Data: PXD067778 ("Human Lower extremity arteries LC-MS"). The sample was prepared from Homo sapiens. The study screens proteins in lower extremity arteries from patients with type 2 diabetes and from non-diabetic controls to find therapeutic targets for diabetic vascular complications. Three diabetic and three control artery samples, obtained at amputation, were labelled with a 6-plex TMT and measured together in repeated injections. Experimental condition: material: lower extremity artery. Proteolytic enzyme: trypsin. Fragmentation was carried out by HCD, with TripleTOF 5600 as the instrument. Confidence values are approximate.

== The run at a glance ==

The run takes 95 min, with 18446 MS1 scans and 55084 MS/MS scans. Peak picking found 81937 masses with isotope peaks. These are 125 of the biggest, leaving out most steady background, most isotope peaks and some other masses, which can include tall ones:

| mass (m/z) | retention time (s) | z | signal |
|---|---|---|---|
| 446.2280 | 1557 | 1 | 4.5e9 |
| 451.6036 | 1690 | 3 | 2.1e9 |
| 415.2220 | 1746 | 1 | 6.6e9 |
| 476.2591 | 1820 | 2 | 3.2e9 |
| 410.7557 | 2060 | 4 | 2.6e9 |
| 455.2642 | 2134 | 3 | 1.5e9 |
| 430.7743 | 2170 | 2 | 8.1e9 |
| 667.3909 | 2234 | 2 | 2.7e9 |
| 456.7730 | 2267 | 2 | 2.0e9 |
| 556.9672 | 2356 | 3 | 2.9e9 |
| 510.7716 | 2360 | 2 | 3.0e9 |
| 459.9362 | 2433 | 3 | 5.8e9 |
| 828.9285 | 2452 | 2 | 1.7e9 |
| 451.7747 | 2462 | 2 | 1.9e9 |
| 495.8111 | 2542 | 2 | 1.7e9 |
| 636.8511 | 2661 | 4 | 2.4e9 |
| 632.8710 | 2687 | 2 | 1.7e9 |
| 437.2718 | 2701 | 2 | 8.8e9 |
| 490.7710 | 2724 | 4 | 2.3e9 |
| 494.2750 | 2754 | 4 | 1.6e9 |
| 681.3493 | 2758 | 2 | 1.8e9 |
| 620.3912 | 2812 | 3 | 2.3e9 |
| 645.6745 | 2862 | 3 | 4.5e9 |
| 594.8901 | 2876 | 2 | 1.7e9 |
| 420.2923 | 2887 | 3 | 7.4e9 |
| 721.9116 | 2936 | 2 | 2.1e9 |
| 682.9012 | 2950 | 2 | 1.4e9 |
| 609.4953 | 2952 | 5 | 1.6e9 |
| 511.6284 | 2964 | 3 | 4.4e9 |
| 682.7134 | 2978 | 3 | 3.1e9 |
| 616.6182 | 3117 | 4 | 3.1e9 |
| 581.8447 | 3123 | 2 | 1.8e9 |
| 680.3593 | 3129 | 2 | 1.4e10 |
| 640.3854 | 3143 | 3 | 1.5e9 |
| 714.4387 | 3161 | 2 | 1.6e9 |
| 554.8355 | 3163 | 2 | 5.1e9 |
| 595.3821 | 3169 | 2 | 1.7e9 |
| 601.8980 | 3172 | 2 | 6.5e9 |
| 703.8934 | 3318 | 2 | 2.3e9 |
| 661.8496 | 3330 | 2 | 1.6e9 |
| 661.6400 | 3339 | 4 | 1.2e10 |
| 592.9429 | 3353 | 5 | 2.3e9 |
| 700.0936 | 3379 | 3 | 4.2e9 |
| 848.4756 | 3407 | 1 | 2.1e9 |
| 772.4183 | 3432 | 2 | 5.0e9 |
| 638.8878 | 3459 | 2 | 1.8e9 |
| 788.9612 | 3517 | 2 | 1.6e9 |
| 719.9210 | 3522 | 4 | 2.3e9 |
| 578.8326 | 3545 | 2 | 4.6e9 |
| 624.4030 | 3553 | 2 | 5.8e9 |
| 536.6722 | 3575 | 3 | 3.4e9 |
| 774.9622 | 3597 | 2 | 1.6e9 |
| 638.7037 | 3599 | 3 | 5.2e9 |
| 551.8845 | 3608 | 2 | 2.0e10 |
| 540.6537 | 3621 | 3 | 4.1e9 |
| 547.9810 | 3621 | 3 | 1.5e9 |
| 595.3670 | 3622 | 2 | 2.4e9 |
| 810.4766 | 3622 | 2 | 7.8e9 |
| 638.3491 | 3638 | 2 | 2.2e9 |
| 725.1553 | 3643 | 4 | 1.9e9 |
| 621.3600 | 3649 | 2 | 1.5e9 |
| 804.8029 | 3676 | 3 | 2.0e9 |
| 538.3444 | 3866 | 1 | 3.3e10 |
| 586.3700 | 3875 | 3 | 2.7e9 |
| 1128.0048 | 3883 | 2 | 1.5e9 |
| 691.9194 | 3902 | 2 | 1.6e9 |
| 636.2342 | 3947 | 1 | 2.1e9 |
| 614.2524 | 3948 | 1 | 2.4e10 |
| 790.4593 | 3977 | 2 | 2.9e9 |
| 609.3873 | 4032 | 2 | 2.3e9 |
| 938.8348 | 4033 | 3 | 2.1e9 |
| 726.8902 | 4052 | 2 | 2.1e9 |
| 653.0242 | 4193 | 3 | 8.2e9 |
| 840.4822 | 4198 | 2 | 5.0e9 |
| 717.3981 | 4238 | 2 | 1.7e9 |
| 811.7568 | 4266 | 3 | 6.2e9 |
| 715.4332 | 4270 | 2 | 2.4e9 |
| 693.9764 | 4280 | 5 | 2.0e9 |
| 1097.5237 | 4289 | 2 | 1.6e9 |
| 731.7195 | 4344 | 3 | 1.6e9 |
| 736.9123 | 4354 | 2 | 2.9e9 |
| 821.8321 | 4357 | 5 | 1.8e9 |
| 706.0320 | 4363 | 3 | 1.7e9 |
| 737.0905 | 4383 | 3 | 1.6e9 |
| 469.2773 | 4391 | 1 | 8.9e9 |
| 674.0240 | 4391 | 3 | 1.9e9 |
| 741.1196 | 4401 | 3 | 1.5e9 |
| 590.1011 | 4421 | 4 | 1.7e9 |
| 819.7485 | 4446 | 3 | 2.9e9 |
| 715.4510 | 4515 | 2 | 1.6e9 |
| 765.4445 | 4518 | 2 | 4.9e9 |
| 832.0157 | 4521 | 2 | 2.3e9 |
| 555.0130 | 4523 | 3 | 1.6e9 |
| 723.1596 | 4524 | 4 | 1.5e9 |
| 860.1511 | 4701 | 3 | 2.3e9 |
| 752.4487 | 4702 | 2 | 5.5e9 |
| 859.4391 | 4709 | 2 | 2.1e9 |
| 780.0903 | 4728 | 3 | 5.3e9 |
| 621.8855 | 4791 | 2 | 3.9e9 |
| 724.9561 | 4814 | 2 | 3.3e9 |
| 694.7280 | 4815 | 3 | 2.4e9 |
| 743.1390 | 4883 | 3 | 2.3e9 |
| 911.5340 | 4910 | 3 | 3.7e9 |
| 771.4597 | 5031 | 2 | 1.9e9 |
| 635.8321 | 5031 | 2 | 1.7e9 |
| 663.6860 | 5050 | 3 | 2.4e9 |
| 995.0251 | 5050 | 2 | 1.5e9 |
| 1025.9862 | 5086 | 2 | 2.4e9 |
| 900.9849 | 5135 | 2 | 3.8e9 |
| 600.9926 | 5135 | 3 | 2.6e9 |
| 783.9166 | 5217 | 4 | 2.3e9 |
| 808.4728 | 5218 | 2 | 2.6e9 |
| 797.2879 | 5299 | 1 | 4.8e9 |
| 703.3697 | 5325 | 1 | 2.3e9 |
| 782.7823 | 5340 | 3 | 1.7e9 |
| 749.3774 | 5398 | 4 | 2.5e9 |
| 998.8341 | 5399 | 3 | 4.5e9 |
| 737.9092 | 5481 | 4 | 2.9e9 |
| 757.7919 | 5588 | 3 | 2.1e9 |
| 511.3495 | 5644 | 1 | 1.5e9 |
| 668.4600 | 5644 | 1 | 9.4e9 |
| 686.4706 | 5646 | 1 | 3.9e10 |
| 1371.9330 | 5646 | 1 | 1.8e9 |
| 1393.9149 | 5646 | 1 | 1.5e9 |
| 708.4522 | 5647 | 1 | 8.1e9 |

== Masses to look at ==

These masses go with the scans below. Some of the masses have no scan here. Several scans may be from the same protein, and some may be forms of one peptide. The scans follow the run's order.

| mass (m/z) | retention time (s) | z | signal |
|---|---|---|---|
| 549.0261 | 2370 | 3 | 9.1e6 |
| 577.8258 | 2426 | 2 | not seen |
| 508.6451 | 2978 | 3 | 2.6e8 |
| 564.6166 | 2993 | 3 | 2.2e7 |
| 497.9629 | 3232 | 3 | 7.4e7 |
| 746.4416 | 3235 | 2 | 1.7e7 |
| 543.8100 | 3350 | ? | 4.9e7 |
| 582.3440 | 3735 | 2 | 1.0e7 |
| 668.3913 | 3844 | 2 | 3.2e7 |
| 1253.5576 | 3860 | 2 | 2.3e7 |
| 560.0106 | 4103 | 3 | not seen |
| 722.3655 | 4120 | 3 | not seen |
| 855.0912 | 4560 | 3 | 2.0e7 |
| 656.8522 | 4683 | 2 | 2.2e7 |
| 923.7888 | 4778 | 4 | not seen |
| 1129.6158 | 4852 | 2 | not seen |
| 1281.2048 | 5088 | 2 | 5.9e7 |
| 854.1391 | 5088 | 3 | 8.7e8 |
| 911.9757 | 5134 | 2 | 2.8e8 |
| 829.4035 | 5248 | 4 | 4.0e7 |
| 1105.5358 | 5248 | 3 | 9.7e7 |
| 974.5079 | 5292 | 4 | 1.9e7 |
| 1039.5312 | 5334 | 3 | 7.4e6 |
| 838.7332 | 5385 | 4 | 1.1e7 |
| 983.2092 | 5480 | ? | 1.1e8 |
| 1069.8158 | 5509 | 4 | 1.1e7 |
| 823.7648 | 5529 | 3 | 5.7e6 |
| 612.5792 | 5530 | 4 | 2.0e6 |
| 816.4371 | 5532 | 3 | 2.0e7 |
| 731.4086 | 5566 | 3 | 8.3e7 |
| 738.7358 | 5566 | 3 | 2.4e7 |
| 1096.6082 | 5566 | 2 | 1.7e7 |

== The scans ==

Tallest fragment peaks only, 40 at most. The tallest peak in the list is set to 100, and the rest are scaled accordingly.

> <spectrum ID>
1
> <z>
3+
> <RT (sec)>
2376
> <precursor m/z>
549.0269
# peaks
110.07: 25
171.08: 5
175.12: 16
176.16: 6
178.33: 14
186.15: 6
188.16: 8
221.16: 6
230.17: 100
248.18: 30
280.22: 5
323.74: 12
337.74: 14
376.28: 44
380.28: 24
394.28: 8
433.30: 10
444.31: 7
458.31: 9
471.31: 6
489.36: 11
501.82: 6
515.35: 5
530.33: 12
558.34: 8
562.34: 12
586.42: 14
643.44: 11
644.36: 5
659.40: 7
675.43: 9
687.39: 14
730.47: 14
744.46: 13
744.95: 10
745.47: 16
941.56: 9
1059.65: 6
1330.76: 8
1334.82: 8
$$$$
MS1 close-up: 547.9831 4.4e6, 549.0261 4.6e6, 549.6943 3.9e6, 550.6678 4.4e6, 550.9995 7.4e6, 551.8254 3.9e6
Peak annotations: y1 +K[TMT6plex] = 376.28, y2 +L = 489.36, y3 +P = 586.42, y4 +G = 643.44, y5 +S = 730.47, b2^2 +[TMT6plex]-K[TMT6plex]S = 337.74, b3^2 +I = 394.28, b4^2 +Q = 458.31, b5^2 +S = 501.82, b6^2 +G = 530.33, cleaved tag = 230.17
Proposed peptide: [TMT6plex]-K[TMT6plex]SIQSGPLK[TMT6plex]
Match confidence: near certain
Source protein: MICOS complex subunit MIC60 (IMMT, Q16891)

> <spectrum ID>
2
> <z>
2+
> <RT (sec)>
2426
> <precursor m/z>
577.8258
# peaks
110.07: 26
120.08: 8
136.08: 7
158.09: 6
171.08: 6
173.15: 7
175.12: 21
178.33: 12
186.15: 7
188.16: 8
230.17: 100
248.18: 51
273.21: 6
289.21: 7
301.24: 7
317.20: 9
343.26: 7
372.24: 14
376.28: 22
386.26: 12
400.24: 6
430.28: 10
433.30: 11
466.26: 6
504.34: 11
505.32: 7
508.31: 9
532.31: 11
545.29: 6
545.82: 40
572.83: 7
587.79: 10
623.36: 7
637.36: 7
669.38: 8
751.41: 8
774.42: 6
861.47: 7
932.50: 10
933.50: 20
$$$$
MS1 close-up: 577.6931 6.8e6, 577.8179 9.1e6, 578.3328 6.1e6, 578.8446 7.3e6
Peak annotations: none
Proposed peptide: none found

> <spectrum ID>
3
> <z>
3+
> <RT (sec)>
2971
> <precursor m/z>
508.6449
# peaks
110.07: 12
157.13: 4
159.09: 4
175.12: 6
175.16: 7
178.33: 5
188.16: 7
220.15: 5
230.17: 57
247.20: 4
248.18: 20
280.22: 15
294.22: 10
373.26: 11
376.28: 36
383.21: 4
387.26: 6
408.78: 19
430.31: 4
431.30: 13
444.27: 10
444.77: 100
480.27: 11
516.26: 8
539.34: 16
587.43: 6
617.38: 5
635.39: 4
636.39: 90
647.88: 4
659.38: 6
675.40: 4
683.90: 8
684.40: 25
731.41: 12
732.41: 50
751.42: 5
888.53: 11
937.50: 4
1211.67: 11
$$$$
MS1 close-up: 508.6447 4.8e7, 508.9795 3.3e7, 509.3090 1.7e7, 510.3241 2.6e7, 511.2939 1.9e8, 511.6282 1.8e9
Peak annotations: none
Proposed peptide: no confident match

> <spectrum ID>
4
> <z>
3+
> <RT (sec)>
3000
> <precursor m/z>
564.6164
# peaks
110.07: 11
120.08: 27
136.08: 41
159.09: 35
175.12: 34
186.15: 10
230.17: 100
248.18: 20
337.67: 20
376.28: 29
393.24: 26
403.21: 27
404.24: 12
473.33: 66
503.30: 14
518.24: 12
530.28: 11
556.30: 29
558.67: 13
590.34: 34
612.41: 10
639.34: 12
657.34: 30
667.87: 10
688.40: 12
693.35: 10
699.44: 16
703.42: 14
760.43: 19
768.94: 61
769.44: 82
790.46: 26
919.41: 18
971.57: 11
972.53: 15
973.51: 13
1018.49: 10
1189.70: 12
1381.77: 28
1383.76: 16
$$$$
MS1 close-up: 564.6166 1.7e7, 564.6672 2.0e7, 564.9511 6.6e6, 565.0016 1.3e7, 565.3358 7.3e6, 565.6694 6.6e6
Peak annotations: y1 +R = 175.12, y3 +NN = 403.21, y4 +D = 518.24, y5^2 +R = 337.67, b1 +[TMT6plex]-Y = 393.24, b2 +Y = 556.30, b3 +T = 657.34, b6 +VFD = 1018.49, y7-NH3 = 919.41, b3-H2O = 639.34, b9-H2O^2 = 693.35, F immonium = 120.08, Y immonium = 136.08, cleaved tag = 230.17
Proposed peptide: [TMT6plex]-YYTVFDRDNNR
Match confidence: near certain
Source protein: Cathepsin D (CTSD, P07339)
Probably co-isolated: [TMT6plex]-SSVSLSWSRPK[TMT6plex] (3+, m/z 564.67): y1 = 376.28, b2 = 404.24, y2 = 473.33, b3 = 503.30, b4 = 590.34, b5 = 703.42, b6 = 790.46, y8 = 1189.70

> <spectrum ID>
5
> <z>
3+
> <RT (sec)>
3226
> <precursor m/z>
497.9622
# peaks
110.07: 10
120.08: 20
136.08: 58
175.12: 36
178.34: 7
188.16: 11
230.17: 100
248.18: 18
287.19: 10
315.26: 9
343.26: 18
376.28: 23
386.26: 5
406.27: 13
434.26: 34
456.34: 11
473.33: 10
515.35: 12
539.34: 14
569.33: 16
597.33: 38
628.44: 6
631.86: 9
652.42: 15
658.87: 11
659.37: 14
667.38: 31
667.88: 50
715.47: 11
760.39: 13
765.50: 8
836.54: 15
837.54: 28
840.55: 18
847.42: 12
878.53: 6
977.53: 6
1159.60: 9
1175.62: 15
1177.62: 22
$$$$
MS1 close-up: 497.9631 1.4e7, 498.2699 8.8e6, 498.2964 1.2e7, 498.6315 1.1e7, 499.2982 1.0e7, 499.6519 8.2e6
Peak annotations: y1 +R = 175.12, b1 +[TMT6plex]-G = 287.19, b2 +F = 434.26, b3 +Y = 597.33, b4 +Y = 760.39, b5 +S = 847.42, y2-NH3 = 515.35, y3-NH3 = 628.44, y4-NH3 = 715.47, y5-NH3 = 878.53, a2 = 406.27, a3 = 569.33, F immonium = 120.08, Y immonium = 136.08, cleaved tag = 230.17
Proposed peptide: [TMT6plex]-GFYYSLK[TMT6plex]R
Match confidence: near certain
Source protein: Microfibril-associated glycoprotein 4 (MFAP4, P55083)

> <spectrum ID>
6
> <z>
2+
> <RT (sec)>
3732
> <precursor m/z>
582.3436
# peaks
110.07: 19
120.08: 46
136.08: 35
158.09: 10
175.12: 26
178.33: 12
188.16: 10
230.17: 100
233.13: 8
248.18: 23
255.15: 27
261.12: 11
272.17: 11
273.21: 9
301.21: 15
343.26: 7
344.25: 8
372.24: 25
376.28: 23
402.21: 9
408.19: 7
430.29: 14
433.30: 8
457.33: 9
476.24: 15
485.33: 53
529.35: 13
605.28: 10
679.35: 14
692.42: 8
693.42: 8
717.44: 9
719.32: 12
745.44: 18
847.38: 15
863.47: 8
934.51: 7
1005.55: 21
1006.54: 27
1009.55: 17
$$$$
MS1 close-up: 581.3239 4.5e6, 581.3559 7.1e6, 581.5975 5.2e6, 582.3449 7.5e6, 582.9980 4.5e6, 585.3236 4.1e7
Peak annotations: y1 +R = 175.12, y2 +P = 272.17, y5 +PYF = 679.35, y7 +AL = 863.47, b1 +[TMT6plex]-A = 301.21, b2 +A = 372.24, b3 +L = 485.33, b5 +PY = 745.44, y1-NH3 = 158.09, y2-NH3 = 255.15, y3-NH3 = 402.21, a1 = 273.21, a2 = 344.25, a3 = 457.33, int(PY-CO) = 233.13, int(PY) = 261.12, int(PYF) = 408.19, F immonium = 120.08, Y immonium = 136.08, cleaved tag = 230.17
Proposed peptide: [TMT6plex]-AALPYFPR
Match confidence: near certain
Source protein: Olfactomedin-like protein 3 (OLFML3, Q9NRN5)

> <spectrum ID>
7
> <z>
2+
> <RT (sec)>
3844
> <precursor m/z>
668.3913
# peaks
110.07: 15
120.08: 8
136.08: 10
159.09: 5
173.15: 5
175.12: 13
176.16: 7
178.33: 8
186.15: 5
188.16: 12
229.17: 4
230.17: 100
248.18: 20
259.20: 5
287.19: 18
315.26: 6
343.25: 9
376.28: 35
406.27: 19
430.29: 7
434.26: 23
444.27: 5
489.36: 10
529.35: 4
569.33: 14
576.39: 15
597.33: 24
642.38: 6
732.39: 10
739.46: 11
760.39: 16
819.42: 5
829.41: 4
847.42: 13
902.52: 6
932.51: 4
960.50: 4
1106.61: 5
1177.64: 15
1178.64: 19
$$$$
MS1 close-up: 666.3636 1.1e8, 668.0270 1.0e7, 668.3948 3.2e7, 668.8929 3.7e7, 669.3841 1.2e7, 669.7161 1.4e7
Against scan 5, the neutral mass is about 156.10 Da lighter. Shared peaks include that scan's b1, b2, b3, b4 and b5.
Peak annotations: y1 +K[TMT6plex] = 376.28, y2 +L = 489.36, y3 +S = 576.39, y4 +Y = 739.46, y5 +Y = 902.52, b1 +[TMT6plex]-G = 287.19, b2 +F = 434.26, b3 +Y = 597.33, b4 +Y = 760.39, b5 +S = 847.42, b6 +L = 960.50, b5-H2O = 829.41, a1 = 259.20, a2 = 406.27, a3 = 569.33, a4 = 732.39, a5 = 819.42, a6 = 932.51, F immonium = 120.08, Y immonium = 136.08, cleaved tag = 230.17
Proposed peptide: [TMT6plex]-GFYYSLK[TMT6plex]
Match confidence: near certain
Source protein: Microfibril-associated glycoprotein 4 (MFAP4, P55083)

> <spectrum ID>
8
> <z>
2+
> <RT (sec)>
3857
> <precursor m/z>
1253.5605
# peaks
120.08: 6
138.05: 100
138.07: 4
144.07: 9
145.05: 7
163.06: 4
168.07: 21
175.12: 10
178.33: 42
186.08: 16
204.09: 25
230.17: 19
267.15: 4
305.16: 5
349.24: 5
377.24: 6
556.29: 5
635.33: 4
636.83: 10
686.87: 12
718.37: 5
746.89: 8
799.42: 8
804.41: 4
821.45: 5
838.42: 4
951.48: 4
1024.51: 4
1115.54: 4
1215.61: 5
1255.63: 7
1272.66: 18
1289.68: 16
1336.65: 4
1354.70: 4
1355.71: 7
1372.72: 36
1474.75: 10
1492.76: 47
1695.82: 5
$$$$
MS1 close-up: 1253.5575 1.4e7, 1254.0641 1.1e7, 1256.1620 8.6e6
Peak annotations: y1 +R = 175.12, y4 +SFF = 556.29, y7 +GSV = 799.42, b1 +[TMT6plex]-F = 377.24, b4 +NGS = 635.33, b6 +VS = 821.45, y2-NH3 = 305.16, b6-NH3 = 804.41, b7-NH3 = 951.48, a1 = 349.24, oxonium HexNAc fragment = 138.05, oxonium HexNAc fragment = 144.07, oxonium HexNAc-2H2O = 168.07, oxonium HexNAc-H2O = 186.08, oxonium HexNAc = 204.09, Y1^2 = 746.89, Y0 = 1289.68, Y1 = 1492.76, Y2 = 1695.82, F immonium = 120.08, cleaved tag = 230.17
Proposed peptide: [TMT6plex]-FN[Glycan:HexNAc2Hex5]GSVSFFR
Match confidence: very likely
Source protein: Microfibril-associated glycoprotein 4 (MFAP4, P55083)

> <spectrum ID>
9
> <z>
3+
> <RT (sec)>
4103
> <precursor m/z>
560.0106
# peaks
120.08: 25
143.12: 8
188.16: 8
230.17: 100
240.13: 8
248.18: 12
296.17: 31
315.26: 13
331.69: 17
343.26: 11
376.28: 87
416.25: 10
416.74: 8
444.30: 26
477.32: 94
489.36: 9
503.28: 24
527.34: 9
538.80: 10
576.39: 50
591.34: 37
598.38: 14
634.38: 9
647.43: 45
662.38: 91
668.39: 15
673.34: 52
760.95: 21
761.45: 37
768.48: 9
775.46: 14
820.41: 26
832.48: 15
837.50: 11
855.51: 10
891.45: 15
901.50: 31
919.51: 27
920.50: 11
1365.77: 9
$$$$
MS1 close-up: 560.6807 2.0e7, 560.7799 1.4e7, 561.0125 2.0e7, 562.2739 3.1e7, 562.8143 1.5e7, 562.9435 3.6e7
Peak annotations: none
Proposed peptide: unidentified
Part of the spectrum fits: [TMT6plex]-TLM[Oxidation]ALGSLAVTK[TMT6plex] (3+, m/z 560.35): y1 = 376.28, b2 = 444.30, y2 = 477.32, y3 = 576.39, b3 = 591.34, y4 = 647.43, b4 = 662.38, b5 = 775.46, b6 = 832.48, b7 = 919.51

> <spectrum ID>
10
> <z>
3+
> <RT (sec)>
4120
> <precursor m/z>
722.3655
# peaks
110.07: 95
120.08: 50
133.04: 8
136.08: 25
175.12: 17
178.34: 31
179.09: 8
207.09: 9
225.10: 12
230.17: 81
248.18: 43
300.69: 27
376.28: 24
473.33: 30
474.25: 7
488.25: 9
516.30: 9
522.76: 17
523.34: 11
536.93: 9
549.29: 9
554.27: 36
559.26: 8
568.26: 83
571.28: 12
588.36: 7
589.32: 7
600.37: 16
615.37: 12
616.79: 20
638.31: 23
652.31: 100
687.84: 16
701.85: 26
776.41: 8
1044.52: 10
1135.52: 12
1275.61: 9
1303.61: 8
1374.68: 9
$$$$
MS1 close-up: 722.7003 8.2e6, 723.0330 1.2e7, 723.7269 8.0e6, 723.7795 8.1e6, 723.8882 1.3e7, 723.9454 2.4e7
Peak annotations: b3 +[TMT6plex]-RVD = 600.37, b3^2 = 300.69, b6^2 +QC[Carbamidomethyl]S = 488.25, b7 +C[Carbamidomethyl] = 1135.52, b7^2 = 568.26, b8^2 +P = 616.79, b9 +A = 1303.61, b9^2 = 652.31, b10^2 +V = 701.85, b7-H2O^2 = 559.26, a9 = 1275.61, int(HS-H2O) = 207.09, int(HS) = 225.10, H immonium = 110.07, F immonium = 120.08, C(cam) immonium = 133.04, cleaved tag = 230.17
Proposed peptide: [TMT6plex]-RVDQC[Carbamidomethyl]SC[Carbamidomethyl]PAVHSFIFI
Match confidence: very likely
Source protein: Somatomedin-B and thrombospondin type-1 domain-containing protein (SBSPON, Q8IVN8)

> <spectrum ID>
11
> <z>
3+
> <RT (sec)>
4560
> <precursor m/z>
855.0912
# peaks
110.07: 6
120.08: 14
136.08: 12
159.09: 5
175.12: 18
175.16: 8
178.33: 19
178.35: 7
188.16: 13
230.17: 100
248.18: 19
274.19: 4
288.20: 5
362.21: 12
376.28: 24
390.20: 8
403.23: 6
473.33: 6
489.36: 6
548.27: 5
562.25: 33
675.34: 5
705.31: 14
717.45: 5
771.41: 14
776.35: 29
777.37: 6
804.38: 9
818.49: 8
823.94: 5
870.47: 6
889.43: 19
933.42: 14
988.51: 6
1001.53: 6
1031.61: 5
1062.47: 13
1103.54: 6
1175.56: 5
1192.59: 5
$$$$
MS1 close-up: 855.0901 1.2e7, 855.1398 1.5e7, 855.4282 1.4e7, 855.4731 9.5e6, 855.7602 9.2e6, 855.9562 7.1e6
Peak annotations: y1 +R = 175.12, y2 +V = 274.19, y3 +E = 403.23, y7 = 771.41, y8 +V = 870.47, y9 +M = 1001.53, b4 = 705.31, b5 +A = 776.35, b6 +I = 889.43, b7 +V = 988.51, b8 +D = 1103.54, a3 = 548.27, cleaved tag = 230.17
Proposed peptide: [TMT6plex]-EGC[Carbamidomethyl]EAIVDTGTSLMVGPVDEVR
Match confidence: near certain
Source protein: Cathepsin D (CTSD, P07339)
Probably co-isolated: [TMT6plex]-C[Carbamidomethyl]GDLEEELK[TMT6plex]NVTNNLK[TMT6plex] (3+, m/z 855.14): y1 = 376.28, y2 = 489.36, b3 = 562.25, b4 = 675.34, y4 = 717.45, b5 = 804.38, y5 = 818.49, b6 = 933.42, y7 = 1031.61, b7 = 1062.47, b8 = 1175.56

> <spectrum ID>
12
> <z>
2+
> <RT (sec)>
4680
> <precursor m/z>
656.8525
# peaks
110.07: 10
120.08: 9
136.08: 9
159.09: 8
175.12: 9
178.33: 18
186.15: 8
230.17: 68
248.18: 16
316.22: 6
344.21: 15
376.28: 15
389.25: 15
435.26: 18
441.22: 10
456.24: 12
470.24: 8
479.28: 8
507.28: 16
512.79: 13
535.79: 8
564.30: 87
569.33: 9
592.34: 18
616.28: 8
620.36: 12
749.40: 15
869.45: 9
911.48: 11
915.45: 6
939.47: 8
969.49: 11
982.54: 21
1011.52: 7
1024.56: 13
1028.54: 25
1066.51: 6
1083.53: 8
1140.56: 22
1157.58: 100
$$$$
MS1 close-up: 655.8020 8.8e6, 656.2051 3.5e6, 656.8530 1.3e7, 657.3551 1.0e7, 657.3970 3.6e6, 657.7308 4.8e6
Peak annotations: y5 = 564.30, y8 +YLE = 969.49, b1 +[TMT6plex]-N = 344.21, b2 +Y = 507.28, b3 +L = 620.36, b4 +E = 749.40, a1 = 316.22, a2 = 479.28, Y immonium = 136.08, cleaved tag = 230.17
Proposed peptide: [TMT6plex]-NYLEPAILE plus a sodium ion in place of a proton (+21.982 Da), site not determined
Match confidence: very likely
Source protein: Isoform 2 of Sarcoplasmic/endoplasmic reticulum calcium ATPase 2 (ATP2A2, P16615-2)

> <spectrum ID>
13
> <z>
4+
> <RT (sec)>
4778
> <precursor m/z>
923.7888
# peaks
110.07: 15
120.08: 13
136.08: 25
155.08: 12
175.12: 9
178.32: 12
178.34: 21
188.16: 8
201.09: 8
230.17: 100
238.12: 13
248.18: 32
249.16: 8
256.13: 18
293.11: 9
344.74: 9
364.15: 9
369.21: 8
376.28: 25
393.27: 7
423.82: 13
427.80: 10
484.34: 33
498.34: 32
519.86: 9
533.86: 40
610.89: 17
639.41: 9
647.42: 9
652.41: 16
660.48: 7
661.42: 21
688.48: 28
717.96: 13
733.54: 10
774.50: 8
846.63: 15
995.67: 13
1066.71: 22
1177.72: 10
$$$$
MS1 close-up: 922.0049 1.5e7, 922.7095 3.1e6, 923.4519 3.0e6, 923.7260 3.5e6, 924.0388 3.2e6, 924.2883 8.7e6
Peak annotations: y1 +K[TMT6plex] = 376.28, y2 +K[TMT6plex] = 733.54, y3 +I = 846.63, y3^2 = 423.82, y6 +SED = 1177.72, b2 +[TMT6plex]-TK[TMT6plex] = 688.48, b2^2 = 344.74, b3^2 +P = 393.27, b5 +PL = 995.67, b5^2 = 498.34, b6 +A = 1066.71, b6^2 = 533.86, b8^2 +PG = 610.89, b9^2 +T = 661.42, b10^2 +I = 717.96, b11^2 +L = 774.50, b9-H2O^2 = 652.41, a2 = 660.48, int(PG) = 155.08, int(EA) = 201.09, int(PGT-H2O) = 238.12, int(PGT) = 256.13, int(YE) = 293.11, int(YEA) = 364.15, int(PGTI) = 369.21, F immonium = 120.08, Y immonium = 136.08, cleaved tag = 230.17
Proposed peptide: [TMT6plex]-TK[TMT6plex]PPLAPGTILYEAELSQFSEDIK[TMT6plex]K[TMT6plex]
Match confidence: near certain
Source protein: Protein Niban 1 (NIBAN1, Q9BZQ8)

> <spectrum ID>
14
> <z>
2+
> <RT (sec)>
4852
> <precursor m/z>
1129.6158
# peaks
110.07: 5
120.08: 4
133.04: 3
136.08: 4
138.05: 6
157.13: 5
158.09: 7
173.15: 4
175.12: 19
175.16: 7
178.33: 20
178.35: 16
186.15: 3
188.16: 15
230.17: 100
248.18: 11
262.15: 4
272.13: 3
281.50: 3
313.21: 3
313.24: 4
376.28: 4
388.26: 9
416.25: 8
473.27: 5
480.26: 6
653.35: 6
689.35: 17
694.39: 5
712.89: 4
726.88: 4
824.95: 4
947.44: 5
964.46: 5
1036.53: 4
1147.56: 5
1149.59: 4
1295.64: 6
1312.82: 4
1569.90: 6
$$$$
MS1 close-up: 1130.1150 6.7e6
Peak annotations: y1 +R = 175.12, y4 +FGT = 480.26, y6 +TI = 694.39, y11 = 1569.90, b1 +[TMT6plex]-W = 416.25, b2 +G = 473.27, b4 +TD = 689.35, b6 +EE = 947.44, y1-NH3 = 158.09, a1 = 388.26, F immonium = 120.08, cleaved tag = 230.17
Proposed peptide: [TMT6plex]-WGTDEEK[TMT6plex]FITIFGTR
Match confidence: near certain
Source protein: Annexin A5 (ANXA5, P08758)

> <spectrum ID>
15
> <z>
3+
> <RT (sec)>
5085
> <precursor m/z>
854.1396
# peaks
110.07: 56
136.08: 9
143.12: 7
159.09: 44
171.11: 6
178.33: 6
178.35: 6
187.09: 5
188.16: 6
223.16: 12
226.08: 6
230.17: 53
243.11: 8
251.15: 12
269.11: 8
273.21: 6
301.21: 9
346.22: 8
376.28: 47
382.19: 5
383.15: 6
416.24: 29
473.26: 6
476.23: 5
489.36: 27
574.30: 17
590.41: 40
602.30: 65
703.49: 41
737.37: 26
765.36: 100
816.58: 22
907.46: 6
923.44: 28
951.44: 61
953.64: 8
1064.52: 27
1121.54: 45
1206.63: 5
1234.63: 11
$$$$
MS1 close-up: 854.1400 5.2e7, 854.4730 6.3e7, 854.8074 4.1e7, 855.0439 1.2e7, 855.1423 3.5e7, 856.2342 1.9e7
Peak annotations: y1 +K[TMT6plex] = 376.28, y2 +L = 489.36, y3 +T = 590.41, y4 +L = 703.49, y5 +L = 816.58, y6 +H = 953.64, b1 +[TMT6plex]-A = 301.21, b2 +D = 416.24, b3 +G = 473.26, b4 +E = 602.30, b5 +Y = 765.36, b6 +W = 951.44, b7 +L = 1064.52, b8 +G = 1121.54, b9 +L = 1234.63, a1 = 273.21, a4 = 574.30, a5 = 737.37, a6 = 923.44, a9 = 1206.63, int(LG-CO) = 143.12, int(LG) = 171.11, int(HL-CO) = 223.16, int(QN) = 243.11, int(HL) = 251.15, int(MH) = 269.11, int(MHL) = 382.19, int(NMH) = 383.15, H immonium = 110.07, Y immonium = 136.08, W immonium = 159.09, cleaved tag = 230.17
Proposed peptide: [TMT6plex]-ADGEYWLGLQNMHLLTLK[TMT6plex]
Match confidence: near certain
Source protein: Microfibril-associated glycoprotein 4 (MFAP4, P55083)

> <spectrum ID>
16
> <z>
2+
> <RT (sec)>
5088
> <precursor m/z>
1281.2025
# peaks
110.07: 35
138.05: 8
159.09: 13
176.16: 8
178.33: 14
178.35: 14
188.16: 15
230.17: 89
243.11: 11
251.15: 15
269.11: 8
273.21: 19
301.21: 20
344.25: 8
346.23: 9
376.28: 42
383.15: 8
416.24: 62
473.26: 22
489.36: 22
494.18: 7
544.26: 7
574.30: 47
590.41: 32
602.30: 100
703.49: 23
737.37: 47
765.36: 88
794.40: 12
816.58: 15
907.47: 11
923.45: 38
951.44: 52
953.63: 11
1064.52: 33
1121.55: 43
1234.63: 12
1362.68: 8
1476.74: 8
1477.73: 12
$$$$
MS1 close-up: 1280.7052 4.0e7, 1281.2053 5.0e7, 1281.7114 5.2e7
Peak annotations: y1 +K[TMT6plex] = 376.28, y2 +L = 489.36, y3 +T = 590.41, y4 +L = 703.49, y5 +L = 816.58, y6 +H = 953.63, b1 +[TMT6plex]-A = 301.21, b2 +D = 416.24, b3 +G = 473.26, b4 +E = 602.30, b5 +Y = 765.36, b6 +W = 951.44, b7 +L = 1064.52, b8 +G = 1121.55, b9 +L = 1234.63, b10 +Q = 1362.68, b11 +N = 1476.74, a1 = 273.21, a4 = 574.30, a5 = 737.37, a6 = 923.45, int(QN) = 243.11, int(HL) = 251.15, int(MH) = 269.11, int(NMH) = 383.15, H immonium = 110.07, W immonium = 159.09, cleaved tag = 230.17, b11 13C = 1477.73
Proposed peptide: [TMT6plex]-ADGEYWLGLQNMHLLTLK[TMT6plex] at M+1
Match confidence: very likely
Source protein: Microfibril-associated glycoprotein 4 (MFAP4, P55083)

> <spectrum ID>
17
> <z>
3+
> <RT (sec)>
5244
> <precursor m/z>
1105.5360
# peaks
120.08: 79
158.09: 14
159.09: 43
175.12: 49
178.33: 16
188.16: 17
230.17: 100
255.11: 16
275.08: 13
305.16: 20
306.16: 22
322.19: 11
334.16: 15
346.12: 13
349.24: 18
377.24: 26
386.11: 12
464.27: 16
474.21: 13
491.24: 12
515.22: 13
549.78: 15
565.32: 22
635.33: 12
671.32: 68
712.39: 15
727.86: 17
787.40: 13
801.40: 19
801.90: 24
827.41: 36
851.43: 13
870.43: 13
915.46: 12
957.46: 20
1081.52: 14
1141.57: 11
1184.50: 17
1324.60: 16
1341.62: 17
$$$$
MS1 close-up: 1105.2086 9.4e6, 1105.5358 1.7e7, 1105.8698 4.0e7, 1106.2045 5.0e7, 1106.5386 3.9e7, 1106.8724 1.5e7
Peak annotations: y1 +R = 175.12, y2 +F = 322.19, y7 = 870.43, y8 +S = 957.46, y10 +AL = 1141.57, b1 +[TMT6plex]-F = 377.24, b2 +S = 464.27, b3 +T = 565.32, b4 +F = 712.39, b5 +D = 827.41, b7^2 +RD = 549.78, b9 +QD = 1341.62, b9^2 = 671.32, b10^2 +L = 727.86, b11^2 +F = 801.40, y1-NH3 = 158.09, y2-NH3 = 305.16, y3-NH3 = 491.24, b7-NH3 = 1081.52, b9-NH3 = 1324.60, a1 = 349.24, int(NC[Carbamidomethyl]) = 275.08, int(FW-CO) = 306.16, int(FW) = 334.16, int(NC[Carbamidomethyl]A) = 346.12, int(DRDQ) = 515.22, F immonium = 120.08, W immonium = 159.09, cleaved tag = 230.17, b11^2 13C = 801.90
Proposed peptide: [TMT6plex]-FSTFDRDQDLFVQNC[Carbamidomethyl]AALSSGAFWFR
Match confidence: near certain
Source protein: Microfibril-associated glycoprotein 4 (MFAP4, P55083)

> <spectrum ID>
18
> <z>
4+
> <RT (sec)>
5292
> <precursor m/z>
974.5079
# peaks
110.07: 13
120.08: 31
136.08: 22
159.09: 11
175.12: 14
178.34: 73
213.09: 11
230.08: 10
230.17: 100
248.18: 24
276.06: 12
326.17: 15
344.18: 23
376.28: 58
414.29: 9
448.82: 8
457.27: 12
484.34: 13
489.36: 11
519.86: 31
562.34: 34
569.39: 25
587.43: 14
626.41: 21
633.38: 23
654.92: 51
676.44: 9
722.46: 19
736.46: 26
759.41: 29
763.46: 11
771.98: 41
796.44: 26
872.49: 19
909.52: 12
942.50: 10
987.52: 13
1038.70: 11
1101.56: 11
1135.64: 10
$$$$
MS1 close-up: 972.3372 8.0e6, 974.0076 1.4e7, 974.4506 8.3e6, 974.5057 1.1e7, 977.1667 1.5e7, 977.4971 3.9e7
Peak annotations: y1 +K[TMT6plex] = 376.28, y3 +GE = 562.34, y4 +A = 633.38, y5 +Y = 796.44, y6 +I = 909.52, b1 +[TMT6plex]-K[TMT6plex] = 587.43, b4^2 +PVI = 448.82, b5^2 +A = 484.34, b6 +A = 1038.70, b6^2 = 519.86, b7^2 +V = 569.39, b8^2 +N = 626.41, b9^2 +G = 654.92, b10^2 +Y = 736.46, b11^2 +A = 771.98, b11-NH3^2 = 763.46, int(C[Carbamidomethyl]D) = 276.06, F immonium = 120.08, Y immonium = 136.08, cleaved tag = 230.17
Proposed peptide: [TMT6plex]-K[TMT6plex]PVIAAVNGYAFGGGC[Carbamidomethyl]ELAMMC[Carbamidomethyl]DIIYAGEK[TMT6plex] at M+2
Match confidence: very likely
Source protein: Enoyl-CoA hydratase, mitochondrial (ECHS1, P30084)

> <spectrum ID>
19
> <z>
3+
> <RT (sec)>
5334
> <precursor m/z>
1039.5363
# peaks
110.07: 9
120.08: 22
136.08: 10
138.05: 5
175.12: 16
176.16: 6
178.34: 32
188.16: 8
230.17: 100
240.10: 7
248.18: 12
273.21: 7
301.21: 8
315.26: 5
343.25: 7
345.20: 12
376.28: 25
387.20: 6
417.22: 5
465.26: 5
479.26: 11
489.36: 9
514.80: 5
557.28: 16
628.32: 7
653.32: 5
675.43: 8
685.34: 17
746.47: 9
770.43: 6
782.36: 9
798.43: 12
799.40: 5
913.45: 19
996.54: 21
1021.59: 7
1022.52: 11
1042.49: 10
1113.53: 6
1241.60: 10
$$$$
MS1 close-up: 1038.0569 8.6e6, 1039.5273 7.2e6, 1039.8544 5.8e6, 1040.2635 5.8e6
Peak annotations: y1 +K[TMT6plex] = 376.28, y2 +L = 489.36, y4 +GE = 675.43, y5 +A = 746.47, y7 +FQ = 1021.59, b1 +[TMT6plex]-D = 345.20, b3 +PD = 557.28, b4 +A = 628.32, b5 +G = 685.34, b6 +I = 798.43, b7 +D = 913.45, b8 +E = 1042.49, b9 +A = 1113.53, b10 +Q = 1241.60, a6 = 770.43, F immonium = 120.08, cleaved tag = 230.17
Proposed peptide: [TMT6plex]-DPDAGIDEAQVEQDAQALFQAGELK[TMT6plex]
Match confidence: near certain
Source protein: Annexin A5 (ANXA5, P08758)

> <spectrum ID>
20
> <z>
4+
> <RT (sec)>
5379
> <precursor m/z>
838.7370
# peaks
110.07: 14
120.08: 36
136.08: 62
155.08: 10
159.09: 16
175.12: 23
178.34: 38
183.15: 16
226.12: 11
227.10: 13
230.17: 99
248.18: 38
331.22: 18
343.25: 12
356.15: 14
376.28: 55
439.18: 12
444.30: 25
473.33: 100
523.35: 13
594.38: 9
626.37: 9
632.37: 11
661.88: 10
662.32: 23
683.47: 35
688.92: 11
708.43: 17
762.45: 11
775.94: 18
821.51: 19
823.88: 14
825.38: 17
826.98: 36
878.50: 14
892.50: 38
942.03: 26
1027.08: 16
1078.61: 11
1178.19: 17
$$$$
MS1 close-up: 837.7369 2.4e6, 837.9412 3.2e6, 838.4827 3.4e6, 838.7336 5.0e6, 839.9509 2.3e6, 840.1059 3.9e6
Peak annotations: y1 +K[TMT6plex] = 376.28, y2 +P = 473.33, y4 +PL = 683.47, b1 +[TMT6plex]-T = 331.22, b2 +I = 444.30, b7^2 = 632.37, b8^2 +L = 688.92, b9^2 +F = 762.45, b10^2 +E = 826.98, b11^2 +M = 892.50, b12^2 +V = 942.03, b14^2 +LG = 1027.08, b3-H2O = 523.35, int(GP) = 155.08, int(GPA) = 226.12, F immonium = 120.08, Y immonium = 136.08, cleaved tag = 230.17
Proposed peptide: [TMT6plex]-TIPYSDK[TMT6plex]LFEMVLGPAAYNVPLPK[TMT6plex] at M+1
Match confidence: very likely
Source protein: MICOS complex subunit MIC60 (IMMT, Q16891)

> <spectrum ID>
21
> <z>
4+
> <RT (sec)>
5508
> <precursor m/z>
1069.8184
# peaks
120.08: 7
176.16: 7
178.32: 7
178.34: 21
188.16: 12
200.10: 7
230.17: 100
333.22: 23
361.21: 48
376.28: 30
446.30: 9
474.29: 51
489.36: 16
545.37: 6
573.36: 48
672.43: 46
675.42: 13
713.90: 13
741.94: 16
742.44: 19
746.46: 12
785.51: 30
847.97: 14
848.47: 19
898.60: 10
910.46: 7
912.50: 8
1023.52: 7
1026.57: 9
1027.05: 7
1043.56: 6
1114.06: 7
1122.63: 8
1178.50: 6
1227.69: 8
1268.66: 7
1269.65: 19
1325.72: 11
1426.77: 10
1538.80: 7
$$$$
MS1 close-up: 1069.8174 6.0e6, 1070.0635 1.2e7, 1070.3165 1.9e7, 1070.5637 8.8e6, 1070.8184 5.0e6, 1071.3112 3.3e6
Peak annotations: y1 +K[TMT6plex] = 376.28, y2 +L = 489.36, y9 = 1227.69, y11 +AQ = 1426.77, y11^2 = 713.90, b1 +[TMT6plex]-M = 361.21, b2 +L = 474.29, b3 +V = 573.36, b4 +V = 672.43, b5 +L = 785.51, b6 +L = 898.60, b11^2 = 741.94, b13^2 +PD = 847.97, b10-H2O^2 = 675.42, a1 = 333.22, a2 = 446.30, a3 = 545.37, int(QA) = 200.10, F immonium = 120.08, cleaved tag = 230.17, b11^2 13C = 742.44, b13^2 13C = 848.47
Proposed peptide: [TMT6plex]-MLVVLLQANRDPDAGIDEAQVEQDAQALFQAGELK[TMT6plex] plus a sodium ion in place of a proton (+21.982 Da), site not determined
Match confidence: toss-up
Source protein: Annexin A5 (ANXA5, P08758), if the peptide is right

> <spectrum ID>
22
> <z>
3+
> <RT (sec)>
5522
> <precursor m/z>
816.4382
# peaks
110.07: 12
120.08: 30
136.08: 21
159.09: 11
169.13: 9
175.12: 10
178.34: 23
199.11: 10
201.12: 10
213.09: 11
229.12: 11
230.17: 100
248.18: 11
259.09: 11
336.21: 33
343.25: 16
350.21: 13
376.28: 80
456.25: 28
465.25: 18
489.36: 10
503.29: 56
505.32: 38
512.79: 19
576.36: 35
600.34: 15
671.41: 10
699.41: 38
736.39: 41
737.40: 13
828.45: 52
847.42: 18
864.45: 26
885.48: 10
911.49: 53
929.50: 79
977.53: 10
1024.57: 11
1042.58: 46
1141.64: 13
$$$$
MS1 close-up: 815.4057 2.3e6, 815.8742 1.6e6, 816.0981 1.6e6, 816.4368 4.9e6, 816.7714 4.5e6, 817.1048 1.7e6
Peak annotations: y1 +K[TMT6plex] = 376.28, y2 +E = 505.32, y3 +A = 576.36, y4 +C[Carbamidomethyl] = 736.39, y5 +Q = 864.45, y6 +I = 977.53, b1 +[TMT6plex]-I = 343.25, b2 +C[Carbamidomethyl] = 503.29, b3 +P = 600.34, b4 +V = 699.41, b5 +E = 828.45, b6 +T = 929.50, b7 +L = 1042.58, b8 +V = 1141.64, y5-NH3 = 847.42, b6-H2O = 911.49, b7-H2O = 1024.57, a4 = 671.41, int(VE-CO) = 201.12, int(VE) = 229.12, int(EE) = 259.09, cleaved tag = 230.17
Proposed peptide: [TMT6plex]-IC[Carbamidomethyl]PVETLVEEAIQC[Carbamidomethyl]AEK[TMT6plex]
Match confidence: near certain
Source protein: Enoyl-CoA hydratase, mitochondrial (ECHS1, P30084)

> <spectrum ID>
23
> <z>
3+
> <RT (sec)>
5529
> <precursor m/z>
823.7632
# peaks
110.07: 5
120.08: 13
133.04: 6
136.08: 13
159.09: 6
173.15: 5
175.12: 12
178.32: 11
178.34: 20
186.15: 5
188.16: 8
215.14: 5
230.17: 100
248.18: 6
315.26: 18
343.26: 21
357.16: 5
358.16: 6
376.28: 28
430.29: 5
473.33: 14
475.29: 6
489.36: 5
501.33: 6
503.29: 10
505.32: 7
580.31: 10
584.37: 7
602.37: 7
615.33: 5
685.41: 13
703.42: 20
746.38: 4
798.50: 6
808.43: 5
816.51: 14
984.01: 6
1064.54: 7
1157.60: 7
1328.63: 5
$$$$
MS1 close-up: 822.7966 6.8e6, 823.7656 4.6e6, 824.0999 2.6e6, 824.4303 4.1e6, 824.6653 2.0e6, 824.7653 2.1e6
Peak annotations: y1 +K[TMT6plex] = 376.28, y2 +E = 505.32, y9 = 1328.63, y15^2 = 984.01, b1 +[TMT6plex]-I = 343.26, b2 +C[Carbamidomethyl] = 503.29, a1 = 315.26, a2 = 475.29, int(C[Carbamidomethyl]PV) = 357.16, C(cam) immonium = 133.04, cleaved tag = 230.17
Proposed peptide: [TMT6plex]-IC[Carbamidomethyl]PVETLVEEAIQC[Carbamidomethyl]AEK[TMT6plex], carrying a sodium ion in place of a proton (+21.982 Da) at an undetermined site
Match confidence: toss-up
Source protein: Enoyl-CoA hydratase, mitochondrial (ECHS1, P30084), if the peptide is right

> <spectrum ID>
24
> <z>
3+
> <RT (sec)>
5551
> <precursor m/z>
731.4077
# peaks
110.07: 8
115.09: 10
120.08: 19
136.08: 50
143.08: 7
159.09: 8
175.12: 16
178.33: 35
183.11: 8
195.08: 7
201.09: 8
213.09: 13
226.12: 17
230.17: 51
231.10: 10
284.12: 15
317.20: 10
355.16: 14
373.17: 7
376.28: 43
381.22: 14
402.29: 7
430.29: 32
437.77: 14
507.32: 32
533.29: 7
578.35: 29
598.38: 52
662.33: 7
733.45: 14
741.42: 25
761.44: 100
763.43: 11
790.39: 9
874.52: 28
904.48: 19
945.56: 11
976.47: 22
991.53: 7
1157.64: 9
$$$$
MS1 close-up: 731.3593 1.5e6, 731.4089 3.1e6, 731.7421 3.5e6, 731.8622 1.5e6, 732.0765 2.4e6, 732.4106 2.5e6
Peak annotations: y1 +K[TMT6plex] = 376.28, y2 +M = 507.32, y3 +A = 578.35, y4 +Y = 741.42, y5 +Y = 904.48, b1 +[TMT6plex]-S = 317.20, b2 +I = 430.29, b4 +PA = 598.38, b5 +Y = 761.44, b6 +L = 874.52, b7 +A = 945.56, b9-H2O = 1157.64, a2 = 402.29, a5 = 733.45, int(AE) = 201.09, int(ET-H2O) = 213.09, int(ET) = 231.10, Y immonium = 136.08, cleaved tag = 230.17
Proposed peptide: [TMT6plex]-SIPAYLAETLYYAMK[TMT6plex]
Match confidence: near certain
Source protein: Annexin A5 (ANXA5, P08758)

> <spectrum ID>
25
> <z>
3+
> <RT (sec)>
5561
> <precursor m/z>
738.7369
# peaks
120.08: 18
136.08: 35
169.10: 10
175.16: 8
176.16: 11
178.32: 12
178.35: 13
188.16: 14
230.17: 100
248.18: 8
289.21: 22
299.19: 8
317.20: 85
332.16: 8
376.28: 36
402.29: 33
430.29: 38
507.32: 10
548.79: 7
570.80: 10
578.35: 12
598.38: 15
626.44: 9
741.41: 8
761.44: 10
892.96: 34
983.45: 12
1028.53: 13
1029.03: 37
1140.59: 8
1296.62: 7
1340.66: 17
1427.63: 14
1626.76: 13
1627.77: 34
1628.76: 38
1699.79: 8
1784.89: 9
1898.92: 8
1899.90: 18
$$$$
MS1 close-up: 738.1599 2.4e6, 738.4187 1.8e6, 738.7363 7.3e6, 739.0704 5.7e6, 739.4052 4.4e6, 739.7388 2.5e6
Peak annotations: none
Proposed peptide: no confident match

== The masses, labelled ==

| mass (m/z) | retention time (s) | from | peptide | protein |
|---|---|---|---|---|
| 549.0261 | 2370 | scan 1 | [TMT6plex]-K[TMT6plex]SIQSGPLK[TMT6plex] | IMMT |
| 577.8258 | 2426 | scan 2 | unknown | - |
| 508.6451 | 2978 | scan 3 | unknown | - |
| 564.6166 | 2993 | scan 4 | [TMT6plex]-YYTVFDRDNNR | CTSD |
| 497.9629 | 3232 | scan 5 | [TMT6plex]-GFYYSLK[TMT6plex]R | MFAP4 |
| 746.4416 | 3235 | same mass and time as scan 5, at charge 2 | [TMT6plex]-GFYYSLK[TMT6plex]R | MFAP4 |
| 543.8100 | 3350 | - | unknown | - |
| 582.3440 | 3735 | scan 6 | [TMT6plex]-AALPYFPR | OLFML3 |
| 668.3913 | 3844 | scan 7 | [TMT6plex]-GFYYSLK[TMT6plex] | MFAP4 |
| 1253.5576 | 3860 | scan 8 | [TMT6plex]-FN[Glycan:HexNAc2Hex5]GSVSFFR | MFAP4 |
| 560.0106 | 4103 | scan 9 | unknown | - |
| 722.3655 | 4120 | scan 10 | [TMT6plex]-RVDQC[Carbamidomethyl]SC[Carbamidomethyl]PAVHSFIFI | SBSPON |
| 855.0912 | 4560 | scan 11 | [TMT6plex]-EGC[Carbamidomethyl]EAIVDTGTSLMVGPVDEVR | CTSD |
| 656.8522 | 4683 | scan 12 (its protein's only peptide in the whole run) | [TMT6plex]-NYLEPAILE, carrying a sodium ion in place of a proton (+21.982 Da) at an undetermined site | ATP2A2 (rests on one peptide) |
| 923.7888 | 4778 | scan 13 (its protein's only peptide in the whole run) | [TMT6plex]-TK[TMT6plex]PPLAPGTILYEAELSQFSEDIK[TMT6plex]K[TMT6plex] | NIBAN1 (rests on one peptide) |
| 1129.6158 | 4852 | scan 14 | [TMT6plex]-WGTDEEK[TMT6plex]FITIFGTR | ANXA5 |
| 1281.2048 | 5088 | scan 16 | [TMT6plex]-ADGEYWLGLQNMHLLTLK[TMT6plex] at M+1 | MFAP4 |
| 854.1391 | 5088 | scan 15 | [TMT6plex]-ADGEYWLGLQNMHLLTLK[TMT6plex] | MFAP4 |
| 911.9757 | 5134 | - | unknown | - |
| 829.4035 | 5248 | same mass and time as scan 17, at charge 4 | [TMT6plex]-FSTFDRDQDLFVQNC[Carbamidomethyl]AALSSGAFWFR | MFAP4 |
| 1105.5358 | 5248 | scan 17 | [TMT6plex]-FSTFDRDQDLFVQNC[Carbamidomethyl]AALSSGAFWFR | MFAP4 |
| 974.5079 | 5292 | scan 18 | [TMT6plex]-K[TMT6plex]PVIAAVNGYAFGGGC[Carbamidomethyl]ELAMMC[Carbamidomethyl]DIIYAGEK[TMT6plex] at M+2 | ECHS1 |
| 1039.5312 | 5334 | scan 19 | [TMT6plex]-DPDAGIDEAQVEQDAQALFQAGELK[TMT6plex] | ANXA5 |
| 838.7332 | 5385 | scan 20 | [TMT6plex]-TIPYSDK[TMT6plex]LFEMVLGPAAYNVPLPK[TMT6plex] at M+1 | IMMT |
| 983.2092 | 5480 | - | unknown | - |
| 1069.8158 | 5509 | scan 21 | [TMT6plex]-MLVVLLQANRDPDAGIDEAQVEQDAQALFQAGELK[TMT6plex], carrying a sodium ion in place of a proton (+21.982 Da) at an undetermined site (only a guess) | ANXA5, if the peptide is right |
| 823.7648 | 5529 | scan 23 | [TMT6plex]-IC[Carbamidomethyl]PVETLVEEAIQC[Carbamidomethyl]AEK[TMT6plex] with a sodium ion in place of a proton (+21.982 Da); the site is not settled (only a guess) | ECHS1, if the peptide is right |
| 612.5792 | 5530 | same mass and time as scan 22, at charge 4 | [TMT6plex]-IC[Carbamidomethyl]PVETLVEEAIQC[Carbamidomethyl]AEK[TMT6plex] | ECHS1 |
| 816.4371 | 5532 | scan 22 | [TMT6plex]-IC[Carbamidomethyl]PVETLVEEAIQC[Carbamidomethyl]AEK[TMT6plex] | ECHS1 |
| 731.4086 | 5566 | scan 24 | [TMT6plex]-SIPAYLAETLYYAMK[TMT6plex] | ANXA5 |
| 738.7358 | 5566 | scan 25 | unknown | - |
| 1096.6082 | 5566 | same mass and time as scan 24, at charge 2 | [TMT6plex]-SIPAYLAETLYYAMK[TMT6plex] | ANXA5 |

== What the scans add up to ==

- Scans 1 and 20: 2 peptides of MICOS complex subunit MIC60 (IMMT, Q16891). These scans cover residues 78-110 of its 758 residues.
- Scans 4 and 11: 2 peptides of Cathepsin D (CTSD, P07339). These scans cover residues 288-309 and 393-403 of its 412 residues.
- Scans 5, 7, 8, 15, 16 and 17: 5 peptides of Microfibril-associated glycoprotein 4 (MFAP4, P55083). These scans cover residues 86-94, 106-123, 185-210 and 240-247 of its 255 residues.
- Scans 14, 19 and 24: 3 peptides of Annexin A5 (ANXA5, P08758). These scans cover residues 162-201 and 246-260 of its 320 residues. Scan 21 may belong here too.
- Scans 18 and 22: 2 peptides of Enoyl-CoA hydratase, mitochondrial (ECHS1, P30084). These scans cover residues 128-157 and 212-228 of its 290 residues. Scan 23 may belong here too.